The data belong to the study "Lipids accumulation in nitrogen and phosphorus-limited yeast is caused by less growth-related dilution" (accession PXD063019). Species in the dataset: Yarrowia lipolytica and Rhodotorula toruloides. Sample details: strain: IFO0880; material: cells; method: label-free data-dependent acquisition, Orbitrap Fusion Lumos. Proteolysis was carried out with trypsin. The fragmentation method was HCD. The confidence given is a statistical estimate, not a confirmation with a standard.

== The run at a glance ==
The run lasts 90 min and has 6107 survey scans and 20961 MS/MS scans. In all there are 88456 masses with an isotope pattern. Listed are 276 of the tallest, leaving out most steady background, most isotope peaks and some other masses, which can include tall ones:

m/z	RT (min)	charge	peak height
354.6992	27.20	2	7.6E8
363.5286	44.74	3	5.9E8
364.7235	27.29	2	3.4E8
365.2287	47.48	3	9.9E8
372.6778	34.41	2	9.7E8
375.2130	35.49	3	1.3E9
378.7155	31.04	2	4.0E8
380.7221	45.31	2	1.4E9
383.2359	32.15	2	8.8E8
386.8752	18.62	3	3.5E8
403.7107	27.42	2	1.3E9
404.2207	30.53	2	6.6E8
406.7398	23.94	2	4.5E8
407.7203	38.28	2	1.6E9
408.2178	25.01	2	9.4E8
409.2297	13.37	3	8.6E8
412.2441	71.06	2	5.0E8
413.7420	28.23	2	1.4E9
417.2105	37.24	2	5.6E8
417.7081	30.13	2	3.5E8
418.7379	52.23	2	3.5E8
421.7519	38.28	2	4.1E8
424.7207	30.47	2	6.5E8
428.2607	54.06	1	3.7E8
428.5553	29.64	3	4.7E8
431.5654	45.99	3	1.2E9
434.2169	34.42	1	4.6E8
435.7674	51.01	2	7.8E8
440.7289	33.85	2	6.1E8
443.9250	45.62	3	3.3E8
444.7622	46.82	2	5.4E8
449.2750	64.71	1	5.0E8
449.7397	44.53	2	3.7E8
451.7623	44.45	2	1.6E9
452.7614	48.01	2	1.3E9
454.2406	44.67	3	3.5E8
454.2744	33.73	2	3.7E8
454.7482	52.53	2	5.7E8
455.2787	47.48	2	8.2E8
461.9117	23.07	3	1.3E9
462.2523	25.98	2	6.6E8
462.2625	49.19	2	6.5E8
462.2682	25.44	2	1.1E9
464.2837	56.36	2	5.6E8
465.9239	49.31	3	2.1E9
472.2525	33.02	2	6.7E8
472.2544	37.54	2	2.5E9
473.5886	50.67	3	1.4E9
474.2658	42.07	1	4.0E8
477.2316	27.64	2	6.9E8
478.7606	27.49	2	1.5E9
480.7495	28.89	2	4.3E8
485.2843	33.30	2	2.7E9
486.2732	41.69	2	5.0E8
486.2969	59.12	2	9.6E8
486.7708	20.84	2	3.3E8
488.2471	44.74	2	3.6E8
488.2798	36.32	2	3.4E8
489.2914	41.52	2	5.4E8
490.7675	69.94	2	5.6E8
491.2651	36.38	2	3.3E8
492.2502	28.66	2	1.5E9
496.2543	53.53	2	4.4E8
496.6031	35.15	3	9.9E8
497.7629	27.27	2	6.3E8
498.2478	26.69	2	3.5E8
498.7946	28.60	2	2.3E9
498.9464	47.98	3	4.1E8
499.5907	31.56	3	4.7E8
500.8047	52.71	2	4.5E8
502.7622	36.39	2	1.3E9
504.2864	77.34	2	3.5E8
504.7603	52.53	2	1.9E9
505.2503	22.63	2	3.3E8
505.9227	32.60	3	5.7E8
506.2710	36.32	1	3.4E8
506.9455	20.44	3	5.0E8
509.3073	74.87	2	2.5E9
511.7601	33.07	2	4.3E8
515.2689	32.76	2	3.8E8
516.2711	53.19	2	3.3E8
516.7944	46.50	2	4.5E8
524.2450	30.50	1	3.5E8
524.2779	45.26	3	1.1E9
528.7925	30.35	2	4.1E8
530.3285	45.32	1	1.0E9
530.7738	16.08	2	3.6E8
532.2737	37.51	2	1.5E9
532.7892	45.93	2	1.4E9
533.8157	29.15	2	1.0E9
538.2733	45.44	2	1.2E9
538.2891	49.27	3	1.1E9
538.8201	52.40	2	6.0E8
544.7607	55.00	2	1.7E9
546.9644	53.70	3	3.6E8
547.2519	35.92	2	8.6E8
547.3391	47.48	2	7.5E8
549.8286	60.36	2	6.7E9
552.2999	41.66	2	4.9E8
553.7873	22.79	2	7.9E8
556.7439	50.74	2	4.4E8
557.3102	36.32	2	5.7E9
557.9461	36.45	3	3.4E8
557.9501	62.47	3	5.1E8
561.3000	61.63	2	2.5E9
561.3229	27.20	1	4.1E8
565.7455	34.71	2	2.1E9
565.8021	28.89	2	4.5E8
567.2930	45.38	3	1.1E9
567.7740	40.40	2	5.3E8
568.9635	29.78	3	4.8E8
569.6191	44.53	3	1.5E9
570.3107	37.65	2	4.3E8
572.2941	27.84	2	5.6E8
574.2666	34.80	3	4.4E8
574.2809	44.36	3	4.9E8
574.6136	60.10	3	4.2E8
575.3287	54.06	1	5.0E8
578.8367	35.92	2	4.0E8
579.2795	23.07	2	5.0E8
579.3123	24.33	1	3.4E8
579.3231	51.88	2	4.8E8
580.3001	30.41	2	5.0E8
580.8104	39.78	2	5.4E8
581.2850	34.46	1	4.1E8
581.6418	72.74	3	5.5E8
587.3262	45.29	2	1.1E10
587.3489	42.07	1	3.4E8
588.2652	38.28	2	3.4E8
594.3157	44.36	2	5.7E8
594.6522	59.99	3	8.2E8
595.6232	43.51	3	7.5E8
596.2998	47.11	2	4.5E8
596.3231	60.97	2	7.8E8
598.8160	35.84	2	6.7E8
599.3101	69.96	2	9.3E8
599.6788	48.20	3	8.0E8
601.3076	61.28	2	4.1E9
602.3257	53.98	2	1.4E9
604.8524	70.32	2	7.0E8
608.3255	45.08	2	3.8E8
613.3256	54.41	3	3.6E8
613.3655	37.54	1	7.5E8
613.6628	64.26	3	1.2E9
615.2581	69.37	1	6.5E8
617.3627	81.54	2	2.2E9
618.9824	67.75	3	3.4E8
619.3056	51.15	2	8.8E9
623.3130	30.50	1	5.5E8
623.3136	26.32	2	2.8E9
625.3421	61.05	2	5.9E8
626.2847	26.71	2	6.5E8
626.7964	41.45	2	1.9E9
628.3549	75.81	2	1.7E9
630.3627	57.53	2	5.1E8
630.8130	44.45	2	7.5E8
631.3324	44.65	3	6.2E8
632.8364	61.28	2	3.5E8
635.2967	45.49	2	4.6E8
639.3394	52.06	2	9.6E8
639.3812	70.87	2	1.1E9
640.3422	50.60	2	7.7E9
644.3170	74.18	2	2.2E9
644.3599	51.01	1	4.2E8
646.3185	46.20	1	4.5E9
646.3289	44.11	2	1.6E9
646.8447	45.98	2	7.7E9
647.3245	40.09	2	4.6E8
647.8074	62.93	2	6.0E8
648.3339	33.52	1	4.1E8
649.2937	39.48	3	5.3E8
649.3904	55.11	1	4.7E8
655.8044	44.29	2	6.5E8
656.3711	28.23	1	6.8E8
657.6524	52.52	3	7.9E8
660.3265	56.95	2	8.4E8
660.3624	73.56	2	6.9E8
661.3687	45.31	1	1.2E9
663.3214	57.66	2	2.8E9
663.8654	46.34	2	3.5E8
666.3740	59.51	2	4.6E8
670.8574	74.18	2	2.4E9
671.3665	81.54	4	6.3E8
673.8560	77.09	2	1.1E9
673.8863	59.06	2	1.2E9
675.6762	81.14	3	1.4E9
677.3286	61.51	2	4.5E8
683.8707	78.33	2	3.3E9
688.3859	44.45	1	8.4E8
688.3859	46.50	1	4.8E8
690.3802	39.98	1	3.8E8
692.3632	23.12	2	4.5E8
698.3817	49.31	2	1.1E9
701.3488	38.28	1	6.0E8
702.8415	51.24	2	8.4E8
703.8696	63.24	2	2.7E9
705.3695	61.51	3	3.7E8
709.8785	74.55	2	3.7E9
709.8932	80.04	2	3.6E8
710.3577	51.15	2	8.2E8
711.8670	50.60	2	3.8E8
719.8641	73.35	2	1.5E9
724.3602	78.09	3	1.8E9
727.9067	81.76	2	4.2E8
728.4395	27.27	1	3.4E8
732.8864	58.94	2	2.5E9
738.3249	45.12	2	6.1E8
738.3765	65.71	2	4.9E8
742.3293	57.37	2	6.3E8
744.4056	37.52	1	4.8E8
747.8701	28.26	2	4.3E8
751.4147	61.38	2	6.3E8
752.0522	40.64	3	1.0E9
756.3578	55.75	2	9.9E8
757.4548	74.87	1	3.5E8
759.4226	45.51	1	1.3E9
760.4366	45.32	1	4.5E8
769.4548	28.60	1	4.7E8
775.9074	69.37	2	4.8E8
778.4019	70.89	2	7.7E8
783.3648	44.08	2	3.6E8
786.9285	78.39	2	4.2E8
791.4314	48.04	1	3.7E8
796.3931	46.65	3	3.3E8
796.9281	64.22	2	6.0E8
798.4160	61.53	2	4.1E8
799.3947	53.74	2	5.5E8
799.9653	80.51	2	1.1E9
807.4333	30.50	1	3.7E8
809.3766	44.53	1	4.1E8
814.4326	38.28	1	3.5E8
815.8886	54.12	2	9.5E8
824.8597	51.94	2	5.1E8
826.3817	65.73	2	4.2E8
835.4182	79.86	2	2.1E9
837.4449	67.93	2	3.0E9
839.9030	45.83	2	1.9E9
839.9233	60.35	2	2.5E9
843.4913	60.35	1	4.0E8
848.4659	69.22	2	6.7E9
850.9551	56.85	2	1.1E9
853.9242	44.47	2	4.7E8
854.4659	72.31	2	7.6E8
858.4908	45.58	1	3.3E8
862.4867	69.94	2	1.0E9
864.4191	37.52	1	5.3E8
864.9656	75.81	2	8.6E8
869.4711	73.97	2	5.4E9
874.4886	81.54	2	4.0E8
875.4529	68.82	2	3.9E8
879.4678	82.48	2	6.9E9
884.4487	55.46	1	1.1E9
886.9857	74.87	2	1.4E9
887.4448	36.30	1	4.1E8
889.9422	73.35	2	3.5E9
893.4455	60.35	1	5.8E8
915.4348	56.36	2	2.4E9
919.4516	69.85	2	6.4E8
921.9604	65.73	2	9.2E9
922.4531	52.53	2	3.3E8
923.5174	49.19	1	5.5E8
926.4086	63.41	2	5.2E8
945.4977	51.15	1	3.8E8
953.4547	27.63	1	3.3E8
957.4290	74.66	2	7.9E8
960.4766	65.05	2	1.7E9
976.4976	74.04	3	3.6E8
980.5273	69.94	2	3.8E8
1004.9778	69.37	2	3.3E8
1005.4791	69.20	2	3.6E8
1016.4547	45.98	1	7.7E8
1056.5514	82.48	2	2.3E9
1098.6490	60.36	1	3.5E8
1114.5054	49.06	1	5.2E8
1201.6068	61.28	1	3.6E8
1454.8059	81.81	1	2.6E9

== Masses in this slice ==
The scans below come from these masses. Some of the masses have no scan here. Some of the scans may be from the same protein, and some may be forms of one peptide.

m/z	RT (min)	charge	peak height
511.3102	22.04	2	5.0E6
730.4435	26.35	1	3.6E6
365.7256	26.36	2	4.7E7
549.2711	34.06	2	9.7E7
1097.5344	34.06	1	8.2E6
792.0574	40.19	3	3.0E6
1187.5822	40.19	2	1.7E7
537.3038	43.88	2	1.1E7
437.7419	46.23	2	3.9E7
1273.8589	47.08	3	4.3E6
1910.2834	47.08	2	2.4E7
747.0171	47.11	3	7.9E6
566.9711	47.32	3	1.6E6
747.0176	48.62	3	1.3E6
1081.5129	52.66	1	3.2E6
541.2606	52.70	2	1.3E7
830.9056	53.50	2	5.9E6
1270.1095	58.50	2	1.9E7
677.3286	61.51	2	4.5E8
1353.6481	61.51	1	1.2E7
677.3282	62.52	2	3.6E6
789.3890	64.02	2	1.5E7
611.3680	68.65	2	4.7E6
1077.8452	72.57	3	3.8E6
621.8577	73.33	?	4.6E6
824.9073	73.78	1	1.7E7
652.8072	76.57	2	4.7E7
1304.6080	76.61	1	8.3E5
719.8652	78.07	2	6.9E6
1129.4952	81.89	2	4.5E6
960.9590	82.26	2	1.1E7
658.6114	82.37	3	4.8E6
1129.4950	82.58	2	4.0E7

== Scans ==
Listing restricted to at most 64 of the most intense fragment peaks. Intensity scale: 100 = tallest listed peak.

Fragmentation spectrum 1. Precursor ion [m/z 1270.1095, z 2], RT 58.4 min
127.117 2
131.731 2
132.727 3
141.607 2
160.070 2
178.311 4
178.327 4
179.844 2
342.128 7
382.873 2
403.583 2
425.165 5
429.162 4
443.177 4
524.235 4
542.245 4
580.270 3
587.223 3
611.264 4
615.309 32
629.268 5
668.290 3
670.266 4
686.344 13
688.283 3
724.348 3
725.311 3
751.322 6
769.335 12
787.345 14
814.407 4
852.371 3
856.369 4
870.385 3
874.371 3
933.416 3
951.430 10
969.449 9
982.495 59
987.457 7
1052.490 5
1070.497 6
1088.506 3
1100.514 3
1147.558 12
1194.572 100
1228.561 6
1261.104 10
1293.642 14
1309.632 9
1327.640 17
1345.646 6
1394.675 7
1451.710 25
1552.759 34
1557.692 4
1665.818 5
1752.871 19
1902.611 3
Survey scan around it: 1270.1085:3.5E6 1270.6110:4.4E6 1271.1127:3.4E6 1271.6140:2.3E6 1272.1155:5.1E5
Assignment: GTSPEDTVSITGTVPDPAQAPNDAAK
P(correct): 0.99
Source protein: 3-isopropylmalate dehydratase (FGENESH: predicted gene_6.383, A0A0K3CGE4)
Ion assignments: 615.309 = y6 | 686.344 = y7 | 814.407 = y8 | 982.495 = y10 | 1194.572 = y12 | 1293.642 = y13 | 1394.675 = y14 | 1451.710 = y15 | 1552.759 = y16 | 1752.871 = y18 | 1147.558 = y23^2 | 587.223 = b6 | 688.283 = b7 | 787.345 = b8 | 874.371 = b9 | 987.457 = b10 | 1088.506 = b11 | 1345.646 = b14 | 670.266 = b7-18 | 769.335 = b8-18 | 856.369 = b9-18 | 969.449 = b10-18 | 1070.497 = b11-18 | 1228.561 = b13-18 | 1327.640 = b14-18 | 1261.104 = p-18^2 | 342.128 = internal PED | 429.162 = internal SPED | 443.177 = internal PEDT | 542.245 = internal PEDTV | 580.270 = internal PDPAQA

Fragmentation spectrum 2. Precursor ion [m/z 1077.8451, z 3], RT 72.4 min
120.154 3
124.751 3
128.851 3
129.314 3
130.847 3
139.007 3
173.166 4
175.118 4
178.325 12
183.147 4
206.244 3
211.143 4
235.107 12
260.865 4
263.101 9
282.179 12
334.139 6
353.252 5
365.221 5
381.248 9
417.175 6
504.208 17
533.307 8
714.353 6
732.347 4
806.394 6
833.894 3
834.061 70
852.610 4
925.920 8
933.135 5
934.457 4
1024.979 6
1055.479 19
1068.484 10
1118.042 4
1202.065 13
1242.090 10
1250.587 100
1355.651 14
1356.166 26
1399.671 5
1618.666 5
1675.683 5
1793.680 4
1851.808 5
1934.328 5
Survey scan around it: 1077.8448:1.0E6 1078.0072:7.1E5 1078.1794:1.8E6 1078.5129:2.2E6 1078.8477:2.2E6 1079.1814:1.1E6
Assignment: DFATSPLPPAVSPTPSVSDMYHQTGDTGSIR
P(correct): 0.90
Source protein: BY PROTMAP: gi|472585609|gb|EMS23160.1| regulatory protein Ral2 [Rhodosporidium toruloides NP11] gi|647400705|emb|CDR46396.1| RHTO0S12e04038g1_1 [Rhodosporidium toruloides] (FGENESH: predicted gene_14.99, A0A0K3CNW6)
Ion assignments: 175.118 = y1 | 533.307 = y5 | 806.394 = y8 | 934.457 = y9 | 833.894 = y15^2 | 925.920 = y17^2 | 1024.979 = y19^2 | 1068.484 = y20^2 | 1118.042 = y21^2 | 1202.065 = y23^2 | 1250.587 = y24^2 | 1355.651 = y26^2 | 263.101 = b2 | 334.139 = b3 | 732.347 = b7 | 1242.090 = y24-17^2 | 417.175 = b4-18 | 504.208 = b5-18 | 714.353 = b7-18 | 235.107 = a2 | 183.147 = internal PL-28 | 211.143 = internal PL

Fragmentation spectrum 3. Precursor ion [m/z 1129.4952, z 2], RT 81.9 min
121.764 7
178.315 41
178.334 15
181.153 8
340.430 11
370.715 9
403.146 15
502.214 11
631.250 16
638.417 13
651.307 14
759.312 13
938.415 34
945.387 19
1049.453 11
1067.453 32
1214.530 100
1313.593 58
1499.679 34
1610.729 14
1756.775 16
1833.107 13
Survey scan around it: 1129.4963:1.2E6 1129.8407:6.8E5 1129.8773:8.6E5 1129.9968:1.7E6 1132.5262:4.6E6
Assignment: TADDVEQWVFESEANADGFK
P(correct): 0.85
Source protein: BY PROTMAP: gi|472587260|gb|EMS24759.1| heat shock protein Hsp90 [Rhodosporidium toruloides NP11] gi|647401187|emb|CDR47262.1| RHTO0S14e01200g1_1 [Rhodosporidium toruloides] (FGENESH: predicted gene_2.550, A0A0K3CAF4)
Ion assignments: 651.307 = y6 | 938.415 = y9 | 1067.453 = y10 | 1214.530 = y11 | 1313.593 = y12 | 1499.679 = y13 | 1756.775 = y15 | 403.146 = b4 | 502.214 = b5 | 631.250 = b6 | 759.312 = b7 | 945.387 = b8 | 1049.453 = y10-18 | 1610.729 = y14-17

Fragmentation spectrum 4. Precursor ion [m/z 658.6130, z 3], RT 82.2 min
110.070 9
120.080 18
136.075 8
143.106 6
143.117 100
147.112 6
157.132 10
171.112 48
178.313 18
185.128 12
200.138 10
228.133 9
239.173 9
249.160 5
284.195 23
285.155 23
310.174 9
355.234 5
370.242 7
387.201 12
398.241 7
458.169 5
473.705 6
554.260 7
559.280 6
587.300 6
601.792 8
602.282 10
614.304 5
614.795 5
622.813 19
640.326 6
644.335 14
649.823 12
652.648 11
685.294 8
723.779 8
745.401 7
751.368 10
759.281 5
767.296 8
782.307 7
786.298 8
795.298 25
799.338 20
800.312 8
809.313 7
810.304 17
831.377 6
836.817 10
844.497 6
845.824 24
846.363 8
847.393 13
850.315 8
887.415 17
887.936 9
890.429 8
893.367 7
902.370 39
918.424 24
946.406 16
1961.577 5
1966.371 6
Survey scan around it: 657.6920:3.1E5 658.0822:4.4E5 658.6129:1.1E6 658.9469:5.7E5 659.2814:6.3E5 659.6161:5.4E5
Assignment: AVIASSFADIFNNNM(ox)YK with an iron(III) ion in place of three protons (+52.911 Da); the site is not settled
P(correct): 0.90
Source protein: 3-isopropylmalate dehydratase (FGENESH: predicted gene_6.383, A0A0K3CGE4)
Ion assignments: 147.112 = y1 | 310.174 = y2 | 685.294 = y5 | 799.338 = y6 | 946.406 = y7 | 473.705 = y7^2 | 810.304 = y13^2 | 845.824 = y14^2 | 902.370 = y15^2 | 171.112 = b2 | 284.195 = b3 | 355.234 = b4 | 782.307 = y6-17 | 836.817 = y14-18^2 | 893.367 = y15-18^2 | 143.117 = a2 | 157.132 = internal IA-28 | 185.128 = internal IA | 120.080 = immonium F | 136.075 = immonium Y

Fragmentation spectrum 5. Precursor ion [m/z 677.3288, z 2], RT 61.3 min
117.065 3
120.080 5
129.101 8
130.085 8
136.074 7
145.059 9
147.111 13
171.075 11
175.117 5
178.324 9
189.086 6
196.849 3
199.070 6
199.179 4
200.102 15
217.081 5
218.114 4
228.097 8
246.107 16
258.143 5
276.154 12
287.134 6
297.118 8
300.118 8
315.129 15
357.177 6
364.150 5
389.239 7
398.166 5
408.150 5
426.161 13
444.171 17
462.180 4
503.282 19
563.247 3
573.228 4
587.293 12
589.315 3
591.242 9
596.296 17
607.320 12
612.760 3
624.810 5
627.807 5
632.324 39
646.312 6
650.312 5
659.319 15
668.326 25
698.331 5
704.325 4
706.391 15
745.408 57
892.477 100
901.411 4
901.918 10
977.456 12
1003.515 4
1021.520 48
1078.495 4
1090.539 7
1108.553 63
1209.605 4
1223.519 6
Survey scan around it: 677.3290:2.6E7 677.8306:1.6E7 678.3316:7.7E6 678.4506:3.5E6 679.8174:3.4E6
Assignment: SGTSEFLENLEK
P(correct): 0.99
Source protein: BY PROTMAP: gi|472587260|gb|EMS24759.1| heat shock protein Hsp90 [Rhodosporidium toruloides NP11] gi|647401187|emb|CDR47262.1| RHTO0S14e01200g1_1 [Rhodosporidium toruloides] (FGENESH: predicted gene_2.550, A0A0K3CAF4)
Ion assignments: 147.111 = y1 | 276.154 = y2 | 389.239 = y3 | 503.282 = y4 | 632.324 = y5 | 745.408 = y6 | 892.477 = y7 | 1021.520 = y8 | 1108.553 = y9 | 1209.605 = y10 | 145.059 = b2 | 246.107 = b3 | 462.180 = b5 | 1078.495 = b10 | 129.101 = y1-18 | 130.085 = y1-17 | 258.143 = y2-18 | 1003.515 = y8-18 | 1090.539 = y9-18 | 596.296 = y10-18^2 | 624.810 = y11-18^2 | 228.097 = b3-18 | 315.129 = b4-18 | 444.171 = b5-18 | 591.242 = b6-18 | 704.325 = b7-18 | 117.065 = a2 | 218.114 = a3 | 668.326 = p-18^2 | 171.075 = internal TS-18 | 189.086 = internal TS | 199.070 = internal SE-18 | 217.081 = internal SE | 357.177 = internal LEN | 364.150 = internal SEF | 120.080 = immonium F

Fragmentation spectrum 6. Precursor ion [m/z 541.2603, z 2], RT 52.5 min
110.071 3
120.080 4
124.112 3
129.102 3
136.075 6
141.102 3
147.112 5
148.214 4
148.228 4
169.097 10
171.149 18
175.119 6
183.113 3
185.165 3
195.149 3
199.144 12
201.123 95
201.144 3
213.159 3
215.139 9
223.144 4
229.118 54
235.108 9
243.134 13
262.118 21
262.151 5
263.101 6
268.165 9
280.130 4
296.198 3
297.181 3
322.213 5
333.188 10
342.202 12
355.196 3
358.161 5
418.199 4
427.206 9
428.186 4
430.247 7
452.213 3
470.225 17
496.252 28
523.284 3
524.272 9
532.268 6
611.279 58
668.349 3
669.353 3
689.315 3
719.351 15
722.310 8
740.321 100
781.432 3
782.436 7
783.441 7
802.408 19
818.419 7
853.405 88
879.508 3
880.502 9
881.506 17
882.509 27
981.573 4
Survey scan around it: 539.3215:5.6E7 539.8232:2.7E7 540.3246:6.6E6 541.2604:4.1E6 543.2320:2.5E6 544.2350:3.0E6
Assignment: DLLEDYASR
P(correct): 0.99
Source protein: BY PROTMAP: gi|472585609|gb|EMS23160.1| regulatory protein Ral2 [Rhodosporidium toruloides NP11] gi|647400705|emb|CDR46396.1| RHTO0S12e04038g1_1 [Rhodosporidium toruloides] (FGENESH: predicted gene_14.99, A0A0K3CNW6)
Ion assignments: 175.119 = y1 | 262.151 = y2 | 333.188 = y3 | 496.252 = y4 | 611.279 = y5 | 740.321 = y6 | 853.405 = y7 | 427.206 = y7^2 | 229.118 = b2 | 342.202 = b3 | 722.310 = y6-18 | 418.199 = y7-18^2 | 201.123 = a2 | 215.139 = internal LE-28 | 235.108 = internal YA | 243.134 = internal LE | 358.161 = internal LED | 136.075 = immonium Y

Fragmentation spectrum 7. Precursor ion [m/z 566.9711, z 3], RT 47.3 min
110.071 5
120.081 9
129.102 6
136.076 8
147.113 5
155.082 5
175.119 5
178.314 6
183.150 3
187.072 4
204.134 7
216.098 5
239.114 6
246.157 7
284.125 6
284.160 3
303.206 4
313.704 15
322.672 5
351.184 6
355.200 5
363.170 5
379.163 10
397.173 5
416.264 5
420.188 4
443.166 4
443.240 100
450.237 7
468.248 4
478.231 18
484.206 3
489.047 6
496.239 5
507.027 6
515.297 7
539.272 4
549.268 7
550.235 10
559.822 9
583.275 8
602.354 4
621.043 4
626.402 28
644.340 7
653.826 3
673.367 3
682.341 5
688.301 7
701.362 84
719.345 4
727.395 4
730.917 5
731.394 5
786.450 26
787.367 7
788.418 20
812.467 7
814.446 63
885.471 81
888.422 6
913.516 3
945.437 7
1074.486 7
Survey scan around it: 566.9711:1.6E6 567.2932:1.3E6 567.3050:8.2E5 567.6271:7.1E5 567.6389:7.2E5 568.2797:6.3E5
Assignment: RTSAVEGLPGEAEVVGK
P(correct): 0.99
Source protein: Mediator complex subunit 16 C-terminal domain-containing protein (FGENESH: predicted gene_7.519, A0A0K3CHA9)
Ion assignments: 147.113 = y1 | 204.134 = y2 | 303.206 = y3 | 602.354 = y6 | 731.394 = y7 | 788.418 = y8 | 885.471 = y9 | 443.240 = y9^2 | 515.297 = b5 | 644.340 = b6 | 322.672 = b6^2 | 701.362 = b7 | 351.184 = b7^2 | 814.446 = b8 | 129.102 = y1-18 | 673.367 = a7 | 786.450 = a8 | 155.082 = internal PG | 187.072 = internal EG | 284.125 = internal PGE | 484.206 = internal PGEAE | 583.275 = internal PGEAEV

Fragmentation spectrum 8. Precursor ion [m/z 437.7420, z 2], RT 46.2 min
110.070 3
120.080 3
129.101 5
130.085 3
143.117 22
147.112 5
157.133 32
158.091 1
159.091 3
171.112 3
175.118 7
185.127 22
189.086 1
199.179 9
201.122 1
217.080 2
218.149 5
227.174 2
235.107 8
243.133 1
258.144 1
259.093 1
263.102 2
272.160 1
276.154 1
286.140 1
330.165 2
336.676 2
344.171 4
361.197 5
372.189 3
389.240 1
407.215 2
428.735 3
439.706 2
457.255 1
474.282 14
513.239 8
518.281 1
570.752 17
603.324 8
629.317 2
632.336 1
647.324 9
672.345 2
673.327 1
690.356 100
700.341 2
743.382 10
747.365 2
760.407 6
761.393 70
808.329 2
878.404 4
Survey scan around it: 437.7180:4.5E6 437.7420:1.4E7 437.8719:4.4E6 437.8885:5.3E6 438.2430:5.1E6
Assignment: IASELWR
P(correct): 0.99
Source protein: SDA1-domain containing protein (FGENESH: predicted gene_5.414, A0A0K3CDL8)
Ion assignments: 175.118 = y1 | 361.197 = y2 | 474.282 = y3 | 603.324 = y4 | 690.356 = y5 | 761.393 = y6 | 185.127 = b2 | 272.160 = b3 | 158.091 = y1-17 | 344.171 = y2-17 | 457.255 = y3-17 | 672.345 = y5-18 | 673.327 = y5-17 | 336.676 = y5-18^2 | 743.382 = y6-18 | 157.133 = a2 | 428.735 = p-18^2 | 189.086 = internal SE-28 | 217.080 = internal SE | 243.133 = internal EL | 330.165 = internal SEL | 159.091 = immonium W

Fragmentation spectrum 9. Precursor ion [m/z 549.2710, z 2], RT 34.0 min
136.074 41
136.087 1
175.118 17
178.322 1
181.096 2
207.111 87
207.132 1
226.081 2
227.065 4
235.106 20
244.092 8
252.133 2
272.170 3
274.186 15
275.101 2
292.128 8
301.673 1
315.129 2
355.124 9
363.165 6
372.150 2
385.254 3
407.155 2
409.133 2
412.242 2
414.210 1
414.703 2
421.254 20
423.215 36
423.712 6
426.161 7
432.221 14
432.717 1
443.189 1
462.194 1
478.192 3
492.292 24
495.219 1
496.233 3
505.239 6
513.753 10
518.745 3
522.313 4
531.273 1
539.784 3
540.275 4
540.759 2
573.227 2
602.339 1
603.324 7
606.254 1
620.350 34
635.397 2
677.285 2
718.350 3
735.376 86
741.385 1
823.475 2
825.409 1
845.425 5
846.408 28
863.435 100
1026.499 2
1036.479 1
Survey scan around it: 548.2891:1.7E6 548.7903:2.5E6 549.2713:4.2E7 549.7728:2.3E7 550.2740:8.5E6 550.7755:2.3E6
Assignment: AYQDQAFVR
P(correct): 0.99
Source protein: C2H2 type zinc-finger (2 copies)-domain containing protein (FGENESH: predicted gene_7.423, A0A0K3CHR3)
Ion assignments: 175.118 = y1 | 274.186 = y2 | 421.254 = y3 | 492.292 = y4 | 620.350 = y5 | 735.376 = y6 | 863.435 = y7 | 432.221 = y7^2 | 1026.499 = y8 | 513.753 = y8^2 | 235.106 = b2 | 363.165 = b3 | 478.192 = b4 | 606.254 = b5 | 677.285 = b6 | 603.324 = y5-17 | 718.350 = y6-17 | 845.425 = y7-18 | 846.408 = y7-17 | 423.215 = y7-18^2 | 423.712 = y7-17^2 | 505.239 = y8-17^2 | 207.111 = a2 | 540.759 = p-17^2 | 244.092 = internal QD | 292.128 = internal YQ | 315.129 = internal DQA | 372.150 = internal QDQ | 407.155 = internal YQD | 443.189 = internal QDQA | 462.194 = internal DQAF | 136.074 = immonium Y

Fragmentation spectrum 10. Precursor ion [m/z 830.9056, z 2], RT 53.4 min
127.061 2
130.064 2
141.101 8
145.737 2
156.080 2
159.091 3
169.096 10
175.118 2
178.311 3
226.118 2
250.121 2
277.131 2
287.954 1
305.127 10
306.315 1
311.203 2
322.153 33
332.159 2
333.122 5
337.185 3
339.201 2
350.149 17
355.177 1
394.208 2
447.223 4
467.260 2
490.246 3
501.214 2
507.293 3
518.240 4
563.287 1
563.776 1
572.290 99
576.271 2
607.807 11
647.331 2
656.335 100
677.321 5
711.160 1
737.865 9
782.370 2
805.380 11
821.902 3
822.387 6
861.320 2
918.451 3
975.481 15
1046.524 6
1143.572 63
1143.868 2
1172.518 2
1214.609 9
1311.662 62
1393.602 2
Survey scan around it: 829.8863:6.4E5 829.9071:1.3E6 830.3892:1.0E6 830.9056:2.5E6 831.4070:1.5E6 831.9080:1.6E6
Assignment: WYPAPAGLQTEGSGAR
P(correct): 0.99
Source protein: Mediator complex subunit 16 C-terminal domain-containing protein (FGENESH: predicted gene_7.519, A0A0K3CHA9)
Ion assignments: 175.118 = y1 | 576.271 = y6 | 677.321 = y7 | 805.380 = y8 | 975.481 = y10 | 1046.524 = y11 | 1143.572 = y12 | 572.290 = y12^2 | 1214.609 = y13 | 607.807 = y13^2 | 1311.662 = y14 | 656.335 = y14^2 | 737.865 = y15^2 | 350.149 = b2 | 518.240 = b4 | 563.287 = y12-18^2 | 563.776 = y12-17^2 | 647.331 = y14-18^2 | 322.153 = a2 | 490.246 = a4 | 821.902 = p-18^2 | 822.387 = p-17^2 | 141.101 = internal PA-28 | 169.096 = internal PA | 226.118 = internal PAG | 332.159 = internal YPA | 337.185 = internal PAPA | 339.201 = internal PAGL | 394.208 = internal PAPAG | 467.260 = internal PAGLQ | 507.293 = internal PAPAGL | 159.091 = immonium W

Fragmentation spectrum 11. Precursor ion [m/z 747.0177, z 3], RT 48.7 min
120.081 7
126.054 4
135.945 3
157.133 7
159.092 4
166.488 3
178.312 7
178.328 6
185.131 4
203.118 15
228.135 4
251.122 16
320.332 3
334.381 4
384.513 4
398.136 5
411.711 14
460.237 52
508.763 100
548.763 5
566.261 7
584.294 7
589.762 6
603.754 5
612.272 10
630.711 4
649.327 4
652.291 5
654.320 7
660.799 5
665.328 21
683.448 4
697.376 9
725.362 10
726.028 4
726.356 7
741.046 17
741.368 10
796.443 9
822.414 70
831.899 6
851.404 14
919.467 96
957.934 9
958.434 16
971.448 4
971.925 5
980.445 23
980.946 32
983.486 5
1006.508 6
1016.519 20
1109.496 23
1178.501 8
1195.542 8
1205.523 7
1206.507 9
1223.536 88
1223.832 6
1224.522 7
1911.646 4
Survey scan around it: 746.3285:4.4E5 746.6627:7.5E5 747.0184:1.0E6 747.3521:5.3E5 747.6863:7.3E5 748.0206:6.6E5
Assignment: ALEN(deam)HVWEENPPPAGSATYR
P(correct): 0.95
Source protein: Transcription elongation factor (FGENESH: predicted gene_2.605, A0A0K3CAK6)
Ion assignments: 654.320 = y6 | 725.362 = y7 | 822.414 = y8 | 411.711 = y8^2 | 919.467 = y9 | 460.237 = y9^2 | 1016.519 = y10 | 508.763 = y10^2 | 185.131 = b2 | 566.261 = b5 | 665.328 = b6 | 851.404 = b7 | 980.445 = b8 | 1109.496 = b9 | 1223.536 = b10 | 612.272 = b10^2 | 660.799 = b11^2 | 1205.523 = b10-18 | 1206.507 = b10-17 | 603.754 = b10-17^2 | 652.291 = b11-17^2 | 157.133 = a2 | 1195.542 = a10 | 159.092 = immonium W

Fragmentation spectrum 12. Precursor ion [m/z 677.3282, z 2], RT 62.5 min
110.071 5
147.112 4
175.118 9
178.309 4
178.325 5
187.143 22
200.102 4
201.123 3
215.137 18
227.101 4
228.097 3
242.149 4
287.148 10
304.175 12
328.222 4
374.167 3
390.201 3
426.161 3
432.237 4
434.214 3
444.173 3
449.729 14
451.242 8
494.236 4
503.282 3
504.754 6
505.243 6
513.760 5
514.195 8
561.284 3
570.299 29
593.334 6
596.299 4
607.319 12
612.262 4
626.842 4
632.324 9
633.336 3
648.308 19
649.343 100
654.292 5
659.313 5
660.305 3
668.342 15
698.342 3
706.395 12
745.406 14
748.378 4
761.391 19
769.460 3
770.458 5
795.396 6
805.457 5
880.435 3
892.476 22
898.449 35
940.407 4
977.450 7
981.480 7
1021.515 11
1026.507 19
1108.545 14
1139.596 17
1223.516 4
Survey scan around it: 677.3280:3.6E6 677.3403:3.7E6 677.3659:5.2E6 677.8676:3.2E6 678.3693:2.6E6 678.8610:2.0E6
The same precursor as scan 5. Recurring here: scan 5's y1, y4, y5, y6, y7, y8 and y9.
Assignment: SGTSEFLENLEK
P(correct): 0.90
Source protein: BY PROTMAP: gi|472587260|gb|EMS24759.1| heat shock protein Hsp90 [Rhodosporidium toruloides NP11] gi|647401187|emb|CDR47262.1| RHTO0S14e01200g1_1 [Rhodosporidium toruloides] (FGENESH: predicted gene_2.550, A0A0K3CAF4)
Ion assignments: 147.112 = y1 | 503.282 = y4 | 632.324 = y5 | 745.406 = y6 | 892.476 = y7 | 1021.515 = y8 | 1108.545 = y9 | 596.299 = y10-18^2 | 228.097 = b3-18 | 444.173 = b5-18
Probably mixed in: TILQHLSEAWR (2+, m/z 677.37): 175.118 = y1 | 215.137 = b2 | 328.222 = b3 | 432.237 = y3 | 648.308 = y5 | 761.391 = y6 | 898.449 = y7 | 1026.507 = y8 | 1139.596 = y9

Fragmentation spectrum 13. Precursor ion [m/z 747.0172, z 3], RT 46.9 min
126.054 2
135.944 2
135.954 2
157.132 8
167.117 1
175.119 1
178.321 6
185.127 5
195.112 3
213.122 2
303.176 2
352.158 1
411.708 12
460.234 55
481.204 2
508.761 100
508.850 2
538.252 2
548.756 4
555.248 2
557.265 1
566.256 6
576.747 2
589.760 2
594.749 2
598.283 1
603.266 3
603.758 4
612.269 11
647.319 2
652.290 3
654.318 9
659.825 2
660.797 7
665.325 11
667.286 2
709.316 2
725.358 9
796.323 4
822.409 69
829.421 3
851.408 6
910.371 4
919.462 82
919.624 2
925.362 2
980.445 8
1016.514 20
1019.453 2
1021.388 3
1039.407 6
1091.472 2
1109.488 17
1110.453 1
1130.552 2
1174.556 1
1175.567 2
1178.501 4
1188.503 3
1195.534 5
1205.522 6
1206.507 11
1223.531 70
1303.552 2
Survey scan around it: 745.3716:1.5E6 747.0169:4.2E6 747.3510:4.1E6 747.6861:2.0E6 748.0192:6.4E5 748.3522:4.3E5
The same precursor as scan 11, but 2 min earlier. Shared peaks include that scan's y6, y7, y8, y8^2, y9, y9^2, y10 and y10^2.
Assignment: ALEN(deam)HVWEENPPPAGSATYR
P(correct): 0.95
Source protein: Transcription elongation factor (FGENESH: predicted gene_2.605, A0A0K3CAK6)
Ion assignments: 175.119 = y1 | 654.318 = y6 | 725.358 = y7 | 822.409 = y8 | 411.708 = y8^2 | 919.462 = y9 | 460.234 = y9^2 | 1016.514 = y10 | 508.761 = y10^2 | 1130.552 = y11 | 185.127 = b2 | 566.256 = b5 | 665.325 = b6 | 851.408 = b7 | 980.445 = b8 | 1109.488 = b9 | 555.248 = b9^2 | 1223.531 = b10 | 612.269 = b10^2 | 660.797 = b11^2 | 709.316 = b12^2 | 557.265 = y11-17^2 | 1019.453 = y18-17^2 | 167.117 = b2-18 | 647.319 = b6-18 | 1091.472 = b9-18 | 1205.522 = b10-18 | 1206.507 = b10-17 | 603.266 = b10-18^2 | 603.758 = b10-17^2 | 1303.552 = b11-17 | 157.132 = a2 | 1195.534 = a10 | 195.112 = internal PP | 352.158 = internal N(deam)HV | 481.204 = internal EN(deam)HV

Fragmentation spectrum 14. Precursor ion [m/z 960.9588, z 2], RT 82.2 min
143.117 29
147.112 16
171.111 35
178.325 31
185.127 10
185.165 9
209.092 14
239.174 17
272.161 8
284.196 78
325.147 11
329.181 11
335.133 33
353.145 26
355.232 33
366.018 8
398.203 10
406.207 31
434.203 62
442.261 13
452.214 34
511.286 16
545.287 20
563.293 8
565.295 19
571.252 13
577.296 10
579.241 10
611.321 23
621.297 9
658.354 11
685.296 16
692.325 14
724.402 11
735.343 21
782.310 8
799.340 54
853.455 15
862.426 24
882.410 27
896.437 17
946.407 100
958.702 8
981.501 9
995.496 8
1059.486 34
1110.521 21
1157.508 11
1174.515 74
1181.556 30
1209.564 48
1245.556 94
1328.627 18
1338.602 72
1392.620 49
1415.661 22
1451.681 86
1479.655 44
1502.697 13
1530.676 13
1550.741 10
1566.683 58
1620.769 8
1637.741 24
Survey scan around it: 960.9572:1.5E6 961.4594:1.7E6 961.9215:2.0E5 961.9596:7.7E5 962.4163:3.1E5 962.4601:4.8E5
Compared with scan 4, this peptide measures about 52.91 Da lighter. The peaks in common include scan 4's b2, b3, b4, y1, y5, y6 and y7.
Assignment: AVIASSFADIFNNNM(ox)YK
P(correct): 0.99
Source protein: 3-isopropylmalate dehydratase (FGENESH: predicted gene_6.383, A0A0K3CGE4)
Ion assignments: 147.112 = y1 | 571.252 = y4 | 685.296 = y5 | 799.340 = y6 | 946.407 = y7 | 1059.486 = y8 | 1174.515 = y9 | 1245.556 = y10 | 1392.620 = y11 | 1479.655 = y12 | 1566.683 = y13 | 1637.741 = y14 | 171.111 = b2 | 284.196 = b3 | 355.232 = b4 | 442.261 = b5 | 862.426 = b9 | 621.297 = y5-64 | 735.343 = y6-64 | 782.310 = y6-17 | 882.410 = y7-64 | 995.496 = y8-64 | 1110.521 = y9-64 | 579.241 = y9-17^2 | 1181.556 = y10-64 | 1328.627 = y11-64 | 1415.661 = y12-64 | 511.286 = b6-18 | 658.354 = b7-18 | 143.117 = a2 | 185.127 = internal IA | 272.161 = internal IAS
Probably mixed in: EPGSVLEC(nem)QEIGYMIK (2+, m/z 960.96): 611.321 = y5 | 724.402 = y6 | 981.501 = y8 | 1209.564 = y9 | 1338.602 = y10 | 1451.681 = y11 | 1530.676 = b13

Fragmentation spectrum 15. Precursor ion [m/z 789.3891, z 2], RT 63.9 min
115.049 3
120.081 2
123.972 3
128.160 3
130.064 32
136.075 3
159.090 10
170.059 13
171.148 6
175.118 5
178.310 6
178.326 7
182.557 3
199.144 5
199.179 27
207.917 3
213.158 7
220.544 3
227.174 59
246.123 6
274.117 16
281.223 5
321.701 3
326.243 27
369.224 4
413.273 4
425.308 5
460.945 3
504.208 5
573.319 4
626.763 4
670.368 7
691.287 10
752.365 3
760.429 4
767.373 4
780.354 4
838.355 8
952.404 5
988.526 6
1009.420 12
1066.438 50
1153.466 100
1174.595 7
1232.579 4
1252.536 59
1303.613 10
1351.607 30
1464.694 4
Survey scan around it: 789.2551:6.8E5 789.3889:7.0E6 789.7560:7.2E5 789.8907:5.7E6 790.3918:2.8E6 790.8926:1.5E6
Assignment: ILVVSGGNFGC(nem)GSSR
P(correct): 0.99
Source protein: 3-isopropylmalate dehydratase (FGENESH: predicted gene_6.383, A0A0K3CGE4)
Ion assignments: 175.118 = y1 | 691.287 = y6 | 838.355 = y7 | 952.404 = y8 | 1009.420 = y9 | 1066.438 = y10 | 1153.466 = y11 | 1252.536 = y12 | 626.763 = y12^2 | 1351.607 = y13 | 1464.694 = y14 | 227.174 = b2 | 326.243 = b3 | 425.308 = b4 | 199.179 = a2 | 115.049 = internal GG | 171.148 = internal VV-28 | 199.144 = internal VV | 213.158 = internal LV | 120.081 = immonium F

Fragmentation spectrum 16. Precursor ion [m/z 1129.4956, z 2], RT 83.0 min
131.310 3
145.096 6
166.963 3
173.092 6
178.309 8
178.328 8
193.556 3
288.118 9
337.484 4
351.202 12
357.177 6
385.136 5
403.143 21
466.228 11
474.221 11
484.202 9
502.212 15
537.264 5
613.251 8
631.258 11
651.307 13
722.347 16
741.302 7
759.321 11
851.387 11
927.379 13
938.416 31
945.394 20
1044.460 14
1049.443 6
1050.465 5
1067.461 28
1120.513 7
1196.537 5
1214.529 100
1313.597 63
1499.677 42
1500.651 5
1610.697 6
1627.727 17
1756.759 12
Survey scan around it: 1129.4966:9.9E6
Same precursor as scan 3. Shared peaks include that scan's b8, y6, y9, y10, y11, y12, y13 and y15.
Assignment: TADDVEQWVFESEANADGFK
P(correct): 0.99
Source protein: BY PROTMAP: gi|472587260|gb|EMS24759.1| heat shock protein Hsp90 [Rhodosporidium toruloides NP11] gi|647401187|emb|CDR47262.1| RHTO0S14e01200g1_1 [Rhodosporidium toruloides] (FGENESH: predicted gene_2.550, A0A0K3CAF4)
Ion assignments: 351.202 = y3 | 466.228 = y4 | 537.264 = y5 | 651.307 = y6 | 722.347 = y7 | 851.387 = y8 | 938.416 = y9 | 1067.461 = y10 | 1214.529 = y11 | 1313.597 = y12 | 1499.677 = y13 | 1627.727 = y14 | 1756.759 = y15 | 173.092 = b2 | 288.118 = b3 | 403.143 = b4 | 502.212 = b5 | 631.258 = b6 | 759.321 = b7 | 945.394 = b8 | 1044.460 = b9 | 1049.443 = y10-18 | 1610.697 = y14-17 | 385.136 = b4-18 | 484.202 = b5-18 | 613.251 = b6-18 | 741.302 = b7-18 | 927.379 = b8-18 | 145.096 = a2 | 474.221 = a5 | 357.177 = internal VEQ

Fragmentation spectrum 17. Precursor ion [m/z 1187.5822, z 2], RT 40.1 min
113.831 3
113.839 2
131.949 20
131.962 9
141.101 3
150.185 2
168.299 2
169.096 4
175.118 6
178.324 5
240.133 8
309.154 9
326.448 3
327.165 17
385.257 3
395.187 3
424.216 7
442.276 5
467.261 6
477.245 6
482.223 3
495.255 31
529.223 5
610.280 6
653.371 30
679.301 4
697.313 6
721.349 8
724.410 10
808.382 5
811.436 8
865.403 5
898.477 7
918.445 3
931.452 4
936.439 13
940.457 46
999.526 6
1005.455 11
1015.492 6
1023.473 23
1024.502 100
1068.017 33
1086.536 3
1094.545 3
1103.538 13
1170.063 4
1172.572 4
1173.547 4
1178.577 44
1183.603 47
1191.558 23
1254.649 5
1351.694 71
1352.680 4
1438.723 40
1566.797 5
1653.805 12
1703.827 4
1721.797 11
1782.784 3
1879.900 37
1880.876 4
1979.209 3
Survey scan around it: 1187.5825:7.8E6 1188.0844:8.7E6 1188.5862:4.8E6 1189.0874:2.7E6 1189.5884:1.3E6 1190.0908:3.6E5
Assignment: PAASPAPESQSPAPSTSSAPNGPLR
P(correct): 0.99
Source protein: Transcription elongation factor (FGENESH: predicted gene_2.605, A0A0K3CAK6)
Ion assignments: 175.118 = y1 | 385.257 = y3 | 442.276 = y4 | 653.371 = y6 | 724.410 = y7 | 811.436 = y8 | 898.477 = y9 | 999.526 = y10 | 1086.536 = y11 | 1183.603 = y12 | 1254.649 = y13 | 1351.694 = y14 | 1438.723 = y15 | 1566.797 = y16 | 1653.805 = y17 | 1879.900 = y19 | 940.457 = y19^2 | 1024.502 = y21^2 | 1068.017 = y22^2 | 1103.538 = y23^2 | 169.096 = b2 | 240.133 = b3 | 327.165 = b4 | 424.216 = b5 | 495.255 = b6 | 721.349 = b8 | 808.382 = b9 | 936.439 = b10 | 1023.473 = b11 | 1191.558 = b13 | 1721.797 = b19 | 931.452 = y19-18^2 | 1015.492 = y21-18^2 | 1094.545 = y23-18^2 | 309.154 = b4-18 | 477.245 = b6-18 | 1005.455 = b11-18 | 1173.547 = b13-18 | 141.101 = a2 | 467.261 = a6 | 1178.577 = p-18^2 | 482.223 = internal PAPES | 529.223 = internal PESQS | 610.280 = internal PAPESQ

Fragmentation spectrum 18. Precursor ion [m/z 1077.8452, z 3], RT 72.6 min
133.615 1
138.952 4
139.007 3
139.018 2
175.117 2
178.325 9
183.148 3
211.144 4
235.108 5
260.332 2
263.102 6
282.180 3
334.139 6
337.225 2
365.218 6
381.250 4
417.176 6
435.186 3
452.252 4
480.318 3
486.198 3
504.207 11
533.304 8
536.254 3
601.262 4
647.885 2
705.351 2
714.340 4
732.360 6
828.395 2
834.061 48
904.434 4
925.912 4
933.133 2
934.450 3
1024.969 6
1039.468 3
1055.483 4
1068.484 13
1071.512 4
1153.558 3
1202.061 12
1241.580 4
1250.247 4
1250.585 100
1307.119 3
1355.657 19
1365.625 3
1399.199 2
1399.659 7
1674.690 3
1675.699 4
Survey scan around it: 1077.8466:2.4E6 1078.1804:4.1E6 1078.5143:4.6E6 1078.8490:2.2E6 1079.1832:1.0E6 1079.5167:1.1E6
Same precursor as scan 2 and at about the same time. Shared peaks include that scan's y5, y9, y17^2, y19^2, y20^2, y23^2, y24^2 and y26^2.
Assignment: DFATSPLPPAVSPTPSVSDMYHQTGDTGSIR
P(correct): 0.99
Source protein: BY PROTMAP: gi|472585609|gb|EMS23160.1| regulatory protein Ral2 [Rhodosporidium toruloides NP11] gi|647400705|emb|CDR46396.1| RHTO0S12e04038g1_1 [Rhodosporidium toruloides] (FGENESH: predicted gene_14.99, A0A0K3CNW6)
Ion assignments: 175.117 = y1 | 533.304 = y5 | 705.351 = y7 | 934.450 = y9 | 1071.512 = y10 | 536.254 = y10^2 | 1365.625 = y12 | 925.912 = y17^2 | 1024.969 = y19^2 | 1068.484 = y20^2 | 1153.558 = y22^2 | 1202.061 = y23^2 | 1250.585 = y24^2 | 1307.119 = y25^2 | 1355.657 = y26^2 | 1399.199 = y27^2 | 263.102 = b2 | 334.139 = b3 | 435.186 = b4 | 732.360 = b7 | 1241.580 = y24-18^2 | 417.176 = b4-18 | 504.207 = b5-18 | 601.262 = b6-18 | 714.340 = b7-18 | 235.108 = a2 | 183.148 = internal PL-28 | 211.144 = internal PL | 365.218 = internal PPAV | 452.252 = internal PPAVS

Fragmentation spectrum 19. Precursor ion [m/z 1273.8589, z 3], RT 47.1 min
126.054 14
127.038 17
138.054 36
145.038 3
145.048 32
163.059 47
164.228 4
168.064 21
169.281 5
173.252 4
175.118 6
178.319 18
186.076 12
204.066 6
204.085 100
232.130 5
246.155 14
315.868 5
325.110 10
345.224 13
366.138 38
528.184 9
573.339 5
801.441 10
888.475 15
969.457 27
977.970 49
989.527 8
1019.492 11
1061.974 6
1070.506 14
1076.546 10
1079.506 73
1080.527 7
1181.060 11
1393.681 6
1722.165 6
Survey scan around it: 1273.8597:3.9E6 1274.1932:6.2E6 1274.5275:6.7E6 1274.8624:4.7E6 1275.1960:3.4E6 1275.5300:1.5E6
Assignment: FTTSAQEN(HexNAc2Hex9)STSLDEVVAR
P(correct): 0.90
Source protein: BY PROTMAP: gi|472587260|gb|EMS24759.1| heat shock protein Hsp90 [Rhodosporidium toruloides NP11] gi|647401187|emb|CDR47262.1| RHTO0S14e01200g1_1 [Rhodosporidium toruloides] (FGENESH: predicted gene_2.550, A0A0K3CAF4)
Ion assignments: 175.118 = y1 | 246.155 = y2 | 345.224 = y3 | 573.339 = y5 | 801.441 = y7 | 888.475 = y8 | 989.527 = y9 | 1076.546 = y10 | 138.054 = HexNAc fragment oxonium | 168.064 = HexNAc-2H2O oxonium | 186.076 = HexNAc-H2O oxonium | 204.085 = HexNAc oxonium | 366.138 = HexHexNAc oxonium | 528.184 = Hex2HexNAc oxonium | 977.970 = Y0^2 | 1079.506 = Y1^2 | 1181.060 = Y2^2

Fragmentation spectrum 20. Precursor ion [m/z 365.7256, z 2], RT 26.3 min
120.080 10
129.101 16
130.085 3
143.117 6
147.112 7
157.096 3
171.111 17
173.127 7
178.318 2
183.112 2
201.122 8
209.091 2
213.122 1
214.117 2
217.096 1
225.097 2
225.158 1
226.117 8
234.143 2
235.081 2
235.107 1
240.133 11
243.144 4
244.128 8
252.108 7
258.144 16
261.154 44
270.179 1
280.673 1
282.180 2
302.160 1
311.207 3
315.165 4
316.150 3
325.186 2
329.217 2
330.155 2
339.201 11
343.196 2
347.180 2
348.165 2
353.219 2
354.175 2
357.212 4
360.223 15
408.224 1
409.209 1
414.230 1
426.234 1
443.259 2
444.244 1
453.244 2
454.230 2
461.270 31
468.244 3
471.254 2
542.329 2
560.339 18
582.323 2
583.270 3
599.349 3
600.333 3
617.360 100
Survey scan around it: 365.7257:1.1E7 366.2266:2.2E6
Assignment: IGVTVNK
P(correct): 0.99
Source protein: Transcription elongation factor (FGENESH: predicted gene_2.605, A0A0K3CAK6)
Ion assignments: 147.112 = y1 | 261.154 = y2 | 360.223 = y3 | 461.270 = y4 | 560.339 = y5 | 280.673 = y5^2 | 617.360 = y6 | 171.111 = b2 | 270.179 = b3 | 129.101 = y1-18 | 130.085 = y1-17 | 243.144 = y2-18 | 244.128 = y2-17 | 343.196 = y3-17 | 443.259 = y4-18 | 444.244 = y4-17 | 542.329 = y5-18 | 599.349 = y6-18 | 600.333 = y6-17 | 353.219 = b4-18 | 143.117 = a2 | 357.212 = p-17^2 | 157.096 = internal GV | 173.127 = internal VT-28 | 183.112 = internal VT-18 | 201.122 = internal VT | 214.117 = internal VN | 240.133 = internal GVT-18 | 258.144 = internal GVT | 315.165 = internal TVN | 414.230 = internal VTVN

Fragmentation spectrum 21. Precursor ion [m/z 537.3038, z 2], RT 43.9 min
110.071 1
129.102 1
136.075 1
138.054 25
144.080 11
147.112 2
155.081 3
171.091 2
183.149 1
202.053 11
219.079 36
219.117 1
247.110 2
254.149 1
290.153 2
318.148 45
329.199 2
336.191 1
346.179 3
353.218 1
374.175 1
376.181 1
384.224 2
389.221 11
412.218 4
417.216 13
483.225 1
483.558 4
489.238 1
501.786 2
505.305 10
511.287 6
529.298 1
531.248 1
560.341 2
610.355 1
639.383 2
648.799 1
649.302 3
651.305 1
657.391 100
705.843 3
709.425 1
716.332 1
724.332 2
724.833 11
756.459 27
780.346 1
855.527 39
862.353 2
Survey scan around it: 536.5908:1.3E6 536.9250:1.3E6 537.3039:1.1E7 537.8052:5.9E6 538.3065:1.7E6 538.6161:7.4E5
Assignment: AM(ox)VVPGSGLVK
P(correct): 0.99
Source protein: 3-isopropylmalate dehydratase (FGENESH: predicted gene_6.383, A0A0K3CGE4)
Ion assignments: 147.112 = y1 | 560.341 = y6 | 657.391 = y7 | 329.199 = y7^2 | 756.459 = y8 | 855.527 = y9 | 501.786 = y10^2 | 219.079 = b2 | 318.148 = b3 | 417.216 = b4 | 129.102 = y1-18 | 639.383 = y7-18 | 155.081 = b2-64 | 254.149 = b3-64 | 353.218 = b4-64 | 290.153 = a3 | 389.221 = a4 | 505.305 = p-64^2 | 219.117 = internal M(ox)V-28 | 247.110 = internal M(ox)V | 346.179 = internal M(ox)VV | 412.218 = internal PGSGL | 511.287 = internal PGSGLV

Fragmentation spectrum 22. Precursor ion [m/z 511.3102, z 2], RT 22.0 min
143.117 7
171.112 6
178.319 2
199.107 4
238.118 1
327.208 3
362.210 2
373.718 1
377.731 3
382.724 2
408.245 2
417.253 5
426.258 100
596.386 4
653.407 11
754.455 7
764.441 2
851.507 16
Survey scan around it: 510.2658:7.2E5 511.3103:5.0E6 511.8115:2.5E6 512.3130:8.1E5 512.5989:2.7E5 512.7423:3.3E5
Assignment: AVPTGPPVRK
P(correct): 0.90
Source protein: BY PROTMAP: gi|472585609|gb|EMS23160.1| regulatory protein Ral2 [Rhodosporidium toruloides NP11] gi|647400705|emb|CDR46396.1| RHTO0S12e04038g1_1 [Rhodosporidium toruloides] (FGENESH: predicted gene_14.99, A0A0K3CNW6)
Ion assignments: 596.386 = y5 | 653.407 = y6 | 327.208 = y6^2 | 754.455 = y7 | 377.731 = y7^2 | 851.507 = y8 | 426.258 = y8^2 | 171.112 = b2 | 417.253 = y8-18^2 | 143.117 = a2 | 199.107 = internal PT

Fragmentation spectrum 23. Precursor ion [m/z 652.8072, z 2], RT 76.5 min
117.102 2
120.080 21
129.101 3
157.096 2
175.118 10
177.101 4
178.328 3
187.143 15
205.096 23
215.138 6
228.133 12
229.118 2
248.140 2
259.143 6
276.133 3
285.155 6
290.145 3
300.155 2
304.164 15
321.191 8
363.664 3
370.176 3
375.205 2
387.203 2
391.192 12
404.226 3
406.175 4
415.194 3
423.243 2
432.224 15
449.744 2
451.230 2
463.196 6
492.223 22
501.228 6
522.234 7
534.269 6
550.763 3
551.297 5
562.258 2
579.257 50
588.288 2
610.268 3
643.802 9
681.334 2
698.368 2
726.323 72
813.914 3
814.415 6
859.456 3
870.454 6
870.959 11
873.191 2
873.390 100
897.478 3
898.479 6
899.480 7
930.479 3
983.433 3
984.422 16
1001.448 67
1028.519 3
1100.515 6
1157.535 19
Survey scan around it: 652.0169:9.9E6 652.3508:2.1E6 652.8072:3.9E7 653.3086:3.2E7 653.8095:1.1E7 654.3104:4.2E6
Assignment: FGVQFFGMTDR
P(correct): 0.99
Source protein: 3-isopropylmalate dehydratase (FGENESH: predicted gene_6.383, A0A0K3CGE4)
Ion assignments: 175.118 = y1 | 290.145 = y2 | 391.192 = y3 | 522.234 = y4 | 579.257 = y5 | 726.323 = y6 | 363.664 = y6^2 | 873.390 = y7 | 1001.448 = y8 | 501.228 = y8^2 | 1100.515 = y9 | 550.763 = y9^2 | 1157.535 = y10 | 205.096 = b2 | 304.164 = b3 | 432.224 = b4 | 983.433 = y8-18 | 984.422 = y8-17 | 492.223 = y8-18^2 | 415.194 = b4-17 | 562.258 = b5-17 | 177.101 = a2 | 404.226 = a4 | 643.802 = p-18^2 | 129.101 = internal GV-28 | 157.096 = internal GV | 228.133 = internal VQ | 248.140 = internal QF-28 | 276.133 = internal QF | 285.155 = internal GVQ | 120.080 = immonium F

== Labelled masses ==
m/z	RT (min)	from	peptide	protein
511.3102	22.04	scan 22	AVPTGPPVRK	BY PROTMAP: gi|472585609|gb|EMS23160.1| regulatory protein Ral2 [Rhodosporidium toruloides NP11] gi|647400705|emb|CDR46396.1| RHTO0S12e04038g1_1 [Rhodosporidium toruloides] (A0A0K3CNW6)
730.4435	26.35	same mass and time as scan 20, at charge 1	IGVTVNK	Transcription elongation factor (A0A0K3CAK6)
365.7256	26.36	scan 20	IGVTVNK	Transcription elongation factor (A0A0K3CAK6)
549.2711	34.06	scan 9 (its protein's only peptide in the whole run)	AYQDQAFVR	C2H2 type zinc-finger (2 copies)-domain containing protein (A0A0K3CHR3) (rests on one peptide)
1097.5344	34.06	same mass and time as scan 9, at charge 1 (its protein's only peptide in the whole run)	AYQDQAFVR	C2H2 type zinc-finger (2 copies)-domain containing protein (A0A0K3CHR3) (rests on one peptide)
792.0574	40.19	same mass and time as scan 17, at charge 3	PAASPAPESQSPAPSTSSAPNGPLR	Transcription elongation factor (A0A0K3CAK6)
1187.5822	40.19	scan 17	PAASPAPESQSPAPSTSSAPNGPLR	Transcription elongation factor (A0A0K3CAK6)
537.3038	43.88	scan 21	AM(ox)VVPGSGLVK	3-isopropylmalate dehydratase (A0A0K3CGE4)
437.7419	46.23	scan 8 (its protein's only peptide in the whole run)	IASELWR	SDA1-domain containing protein (A0A0K3CDL8) (rests on one peptide)
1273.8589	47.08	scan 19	FTTSAQEN(HexNAc2Hex9)STSLDEVVAR	BY PROTMAP: gi|472587260|gb|EMS24759.1| heat shock protein Hsp90 [Rhodosporidium toruloides NP11] gi|647401187|emb|CDR47262.1| RHTO0S14e01200g1_1 [Rhodosporidium toruloides] (A0A0K3CAF4)
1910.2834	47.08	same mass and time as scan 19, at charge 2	FTTSAQEN(HexNAc2Hex9)STSLDEVVAR	BY PROTMAP: gi|472587260|gb|EMS24759.1| heat shock protein Hsp90 [Rhodosporidium toruloides NP11] gi|647401187|emb|CDR47262.1| RHTO0S14e01200g1_1 [Rhodosporidium toruloides] (A0A0K3CAF4)
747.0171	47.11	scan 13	ALEN(deam)HVWEENPPPAGSATYR	Transcription elongation factor (A0A0K3CAK6)
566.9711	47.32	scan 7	RTSAVEGLPGEAEVVGK	Mediator complex subunit 16 C-terminal domain-containing protein (A0A0K3CHA9)
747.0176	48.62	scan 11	ALEN(deam)HVWEENPPPAGSATYR	Transcription elongation factor (A0A0K3CAK6)
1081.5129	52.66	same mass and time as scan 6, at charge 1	DLLEDYASR	BY PROTMAP: gi|472585609|gb|EMS23160.1| regulatory protein Ral2 [Rhodosporidium toruloides NP11] gi|647400705|emb|CDR46396.1| RHTO0S12e04038g1_1 [Rhodosporidium toruloides] (A0A0K3CNW6)
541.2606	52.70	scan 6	DLLEDYASR	BY PROTMAP: gi|472585609|gb|EMS23160.1| regulatory protein Ral2 [Rhodosporidium toruloides NP11] gi|647400705|emb|CDR46396.1| RHTO0S12e04038g1_1 [Rhodosporidium toruloides] (A0A0K3CNW6)
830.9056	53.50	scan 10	WYPAPAGLQTEGSGAR	Mediator complex subunit 16 C-terminal domain-containing protein (A0A0K3CHA9)
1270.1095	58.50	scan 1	GTSPEDTVSITGTVPDPAQAPNDAAK	3-isopropylmalate dehydratase (A0A0K3CGE4)
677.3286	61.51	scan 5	SGTSEFLENLEK	BY PROTMAP: gi|472587260|gb|EMS24759.1| heat shock protein Hsp90 [Rhodosporidium toruloides NP11] gi|647401187|emb|CDR47262.1| RHTO0S14e01200g1_1 [Rhodosporidium toruloides] (A0A0K3CAF4)
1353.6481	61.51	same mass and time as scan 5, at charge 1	SGTSEFLENLEK	BY PROTMAP: gi|472587260|gb|EMS24759.1| heat shock protein Hsp90 [Rhodosporidium toruloides NP11] gi|647401187|emb|CDR47262.1| RHTO0S14e01200g1_1 [Rhodosporidium toruloides] (A0A0K3CAF4)
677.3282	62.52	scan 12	SGTSEFLENLEK	BY PROTMAP: gi|472587260|gb|EMS24759.1| heat shock protein Hsp90 [Rhodosporidium toruloides NP11] gi|647401187|emb|CDR47262.1| RHTO0S14e01200g1_1 [Rhodosporidium toruloides] (A0A0K3CAF4)
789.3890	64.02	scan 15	ILVVSGGNFGC(nem)GSSR	3-isopropylmalate dehydratase (A0A0K3CGE4)
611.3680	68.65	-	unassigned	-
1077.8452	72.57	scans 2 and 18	DFATSPLPPAVSPTPSVSDMYHQTGDTGSIR	BY PROTMAP: gi|472585609|gb|EMS23160.1| regulatory protein Ral2 [Rhodosporidium toruloides NP11] gi|647400705|emb|CDR46396.1| RHTO0S12e04038g1_1 [Rhodosporidium toruloides] (A0A0K3CNW6)
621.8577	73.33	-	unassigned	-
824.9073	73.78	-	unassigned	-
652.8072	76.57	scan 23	FGVQFFGMTDR	3-isopropylmalate dehydratase (A0A0K3CGE4)
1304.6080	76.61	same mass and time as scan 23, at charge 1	FGVQFFGMTDR	3-isopropylmalate dehydratase (A0A0K3CGE4)
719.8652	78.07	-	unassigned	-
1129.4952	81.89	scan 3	TADDVEQWVFESEANADGFK	BY PROTMAP: gi|472587260|gb|EMS24759.1| heat shock protein Hsp90 [Rhodosporidium toruloides NP11] gi|647401187|emb|CDR47262.1| RHTO0S14e01200g1_1 [Rhodosporidium toruloides] (A0A0K3CAF4)
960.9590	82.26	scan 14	AVIASSFADIFNNNM(ox)YK	3-isopropylmalate dehydratase (A0A0K3CGE4)
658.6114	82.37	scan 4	AVIASSFADIFNNNM(ox)YK with an iron(III) ion in place of three protons (+52.911 Da); the site is not settled	3-isopropylmalate dehydratase (A0A0K3CGE4)
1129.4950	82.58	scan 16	TADDVEQWVFESEANADGFK	BY PROTMAP: gi|472587260|gb|EMS24759.1| heat shock protein Hsp90 [Rhodosporidium toruloides NP11] gi|647401187|emb|CDR47262.1| RHTO0S14e01200g1_1 [Rhodosporidium toruloides] (A0A0K3CAF4)

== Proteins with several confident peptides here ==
- Scans 1, 4, 14, 15, 21 and 23: 5 peptides of 3-isopropylmalate dehydratase (FGENESH: predicted gene_6.383, A0A0K3CGE4). These scans cover residues 101-111, 299-324, 381-391, 599-613 and 627-643 of its 751 residues.
- Scans 2, 6, 18 and 22: 3 peptides of BY PROTMAP: gi|472585609|gb|EMS23160.1| regulatory protein Ral2 [Rhodosporidium toruloides NP11] gi|647400705|emb|CDR46396.1| RHTO0S12e04038g1_1 [Rhodosporidium toruloides] (FGENESH: predicted gene_14.99, A0A0K3CNW6). These scans cover residues 383-391, 885-915 and 965-974 of its 1018 residues.
- Scans 3, 5, 12, 16 and 19: 3 peptides of BY PROTMAP: gi|472587260|gb|EMS24759.1| heat shock protein Hsp90 [Rhodosporidium toruloides NP11] gi|647401187|emb|CDR47262.1| RHTO0S14e01200g1_1 [Rhodosporidium toruloides] (FGENESH: predicted gene_2.550, A0A0K3CAF4). These scans cover residues 140-151, 181-200 and 470-487 of its 810 residues.
- Scans 7 and 10: 2 peptides of Mediator complex subunit 16 C-terminal domain-containing protein (FGENESH: predicted gene_7.519, A0A0K3CHA9). These scans cover residues 221-236 and 1163-1179 of its 1202 residues.
- Scans 11, 13, 17 and 20: 3 peptides of Transcription elongation factor (FGENESH: predicted gene_2.605, A0A0K3CAK6). These scans cover residues 50-56, 134-158 and 216-235 of its 348 residues.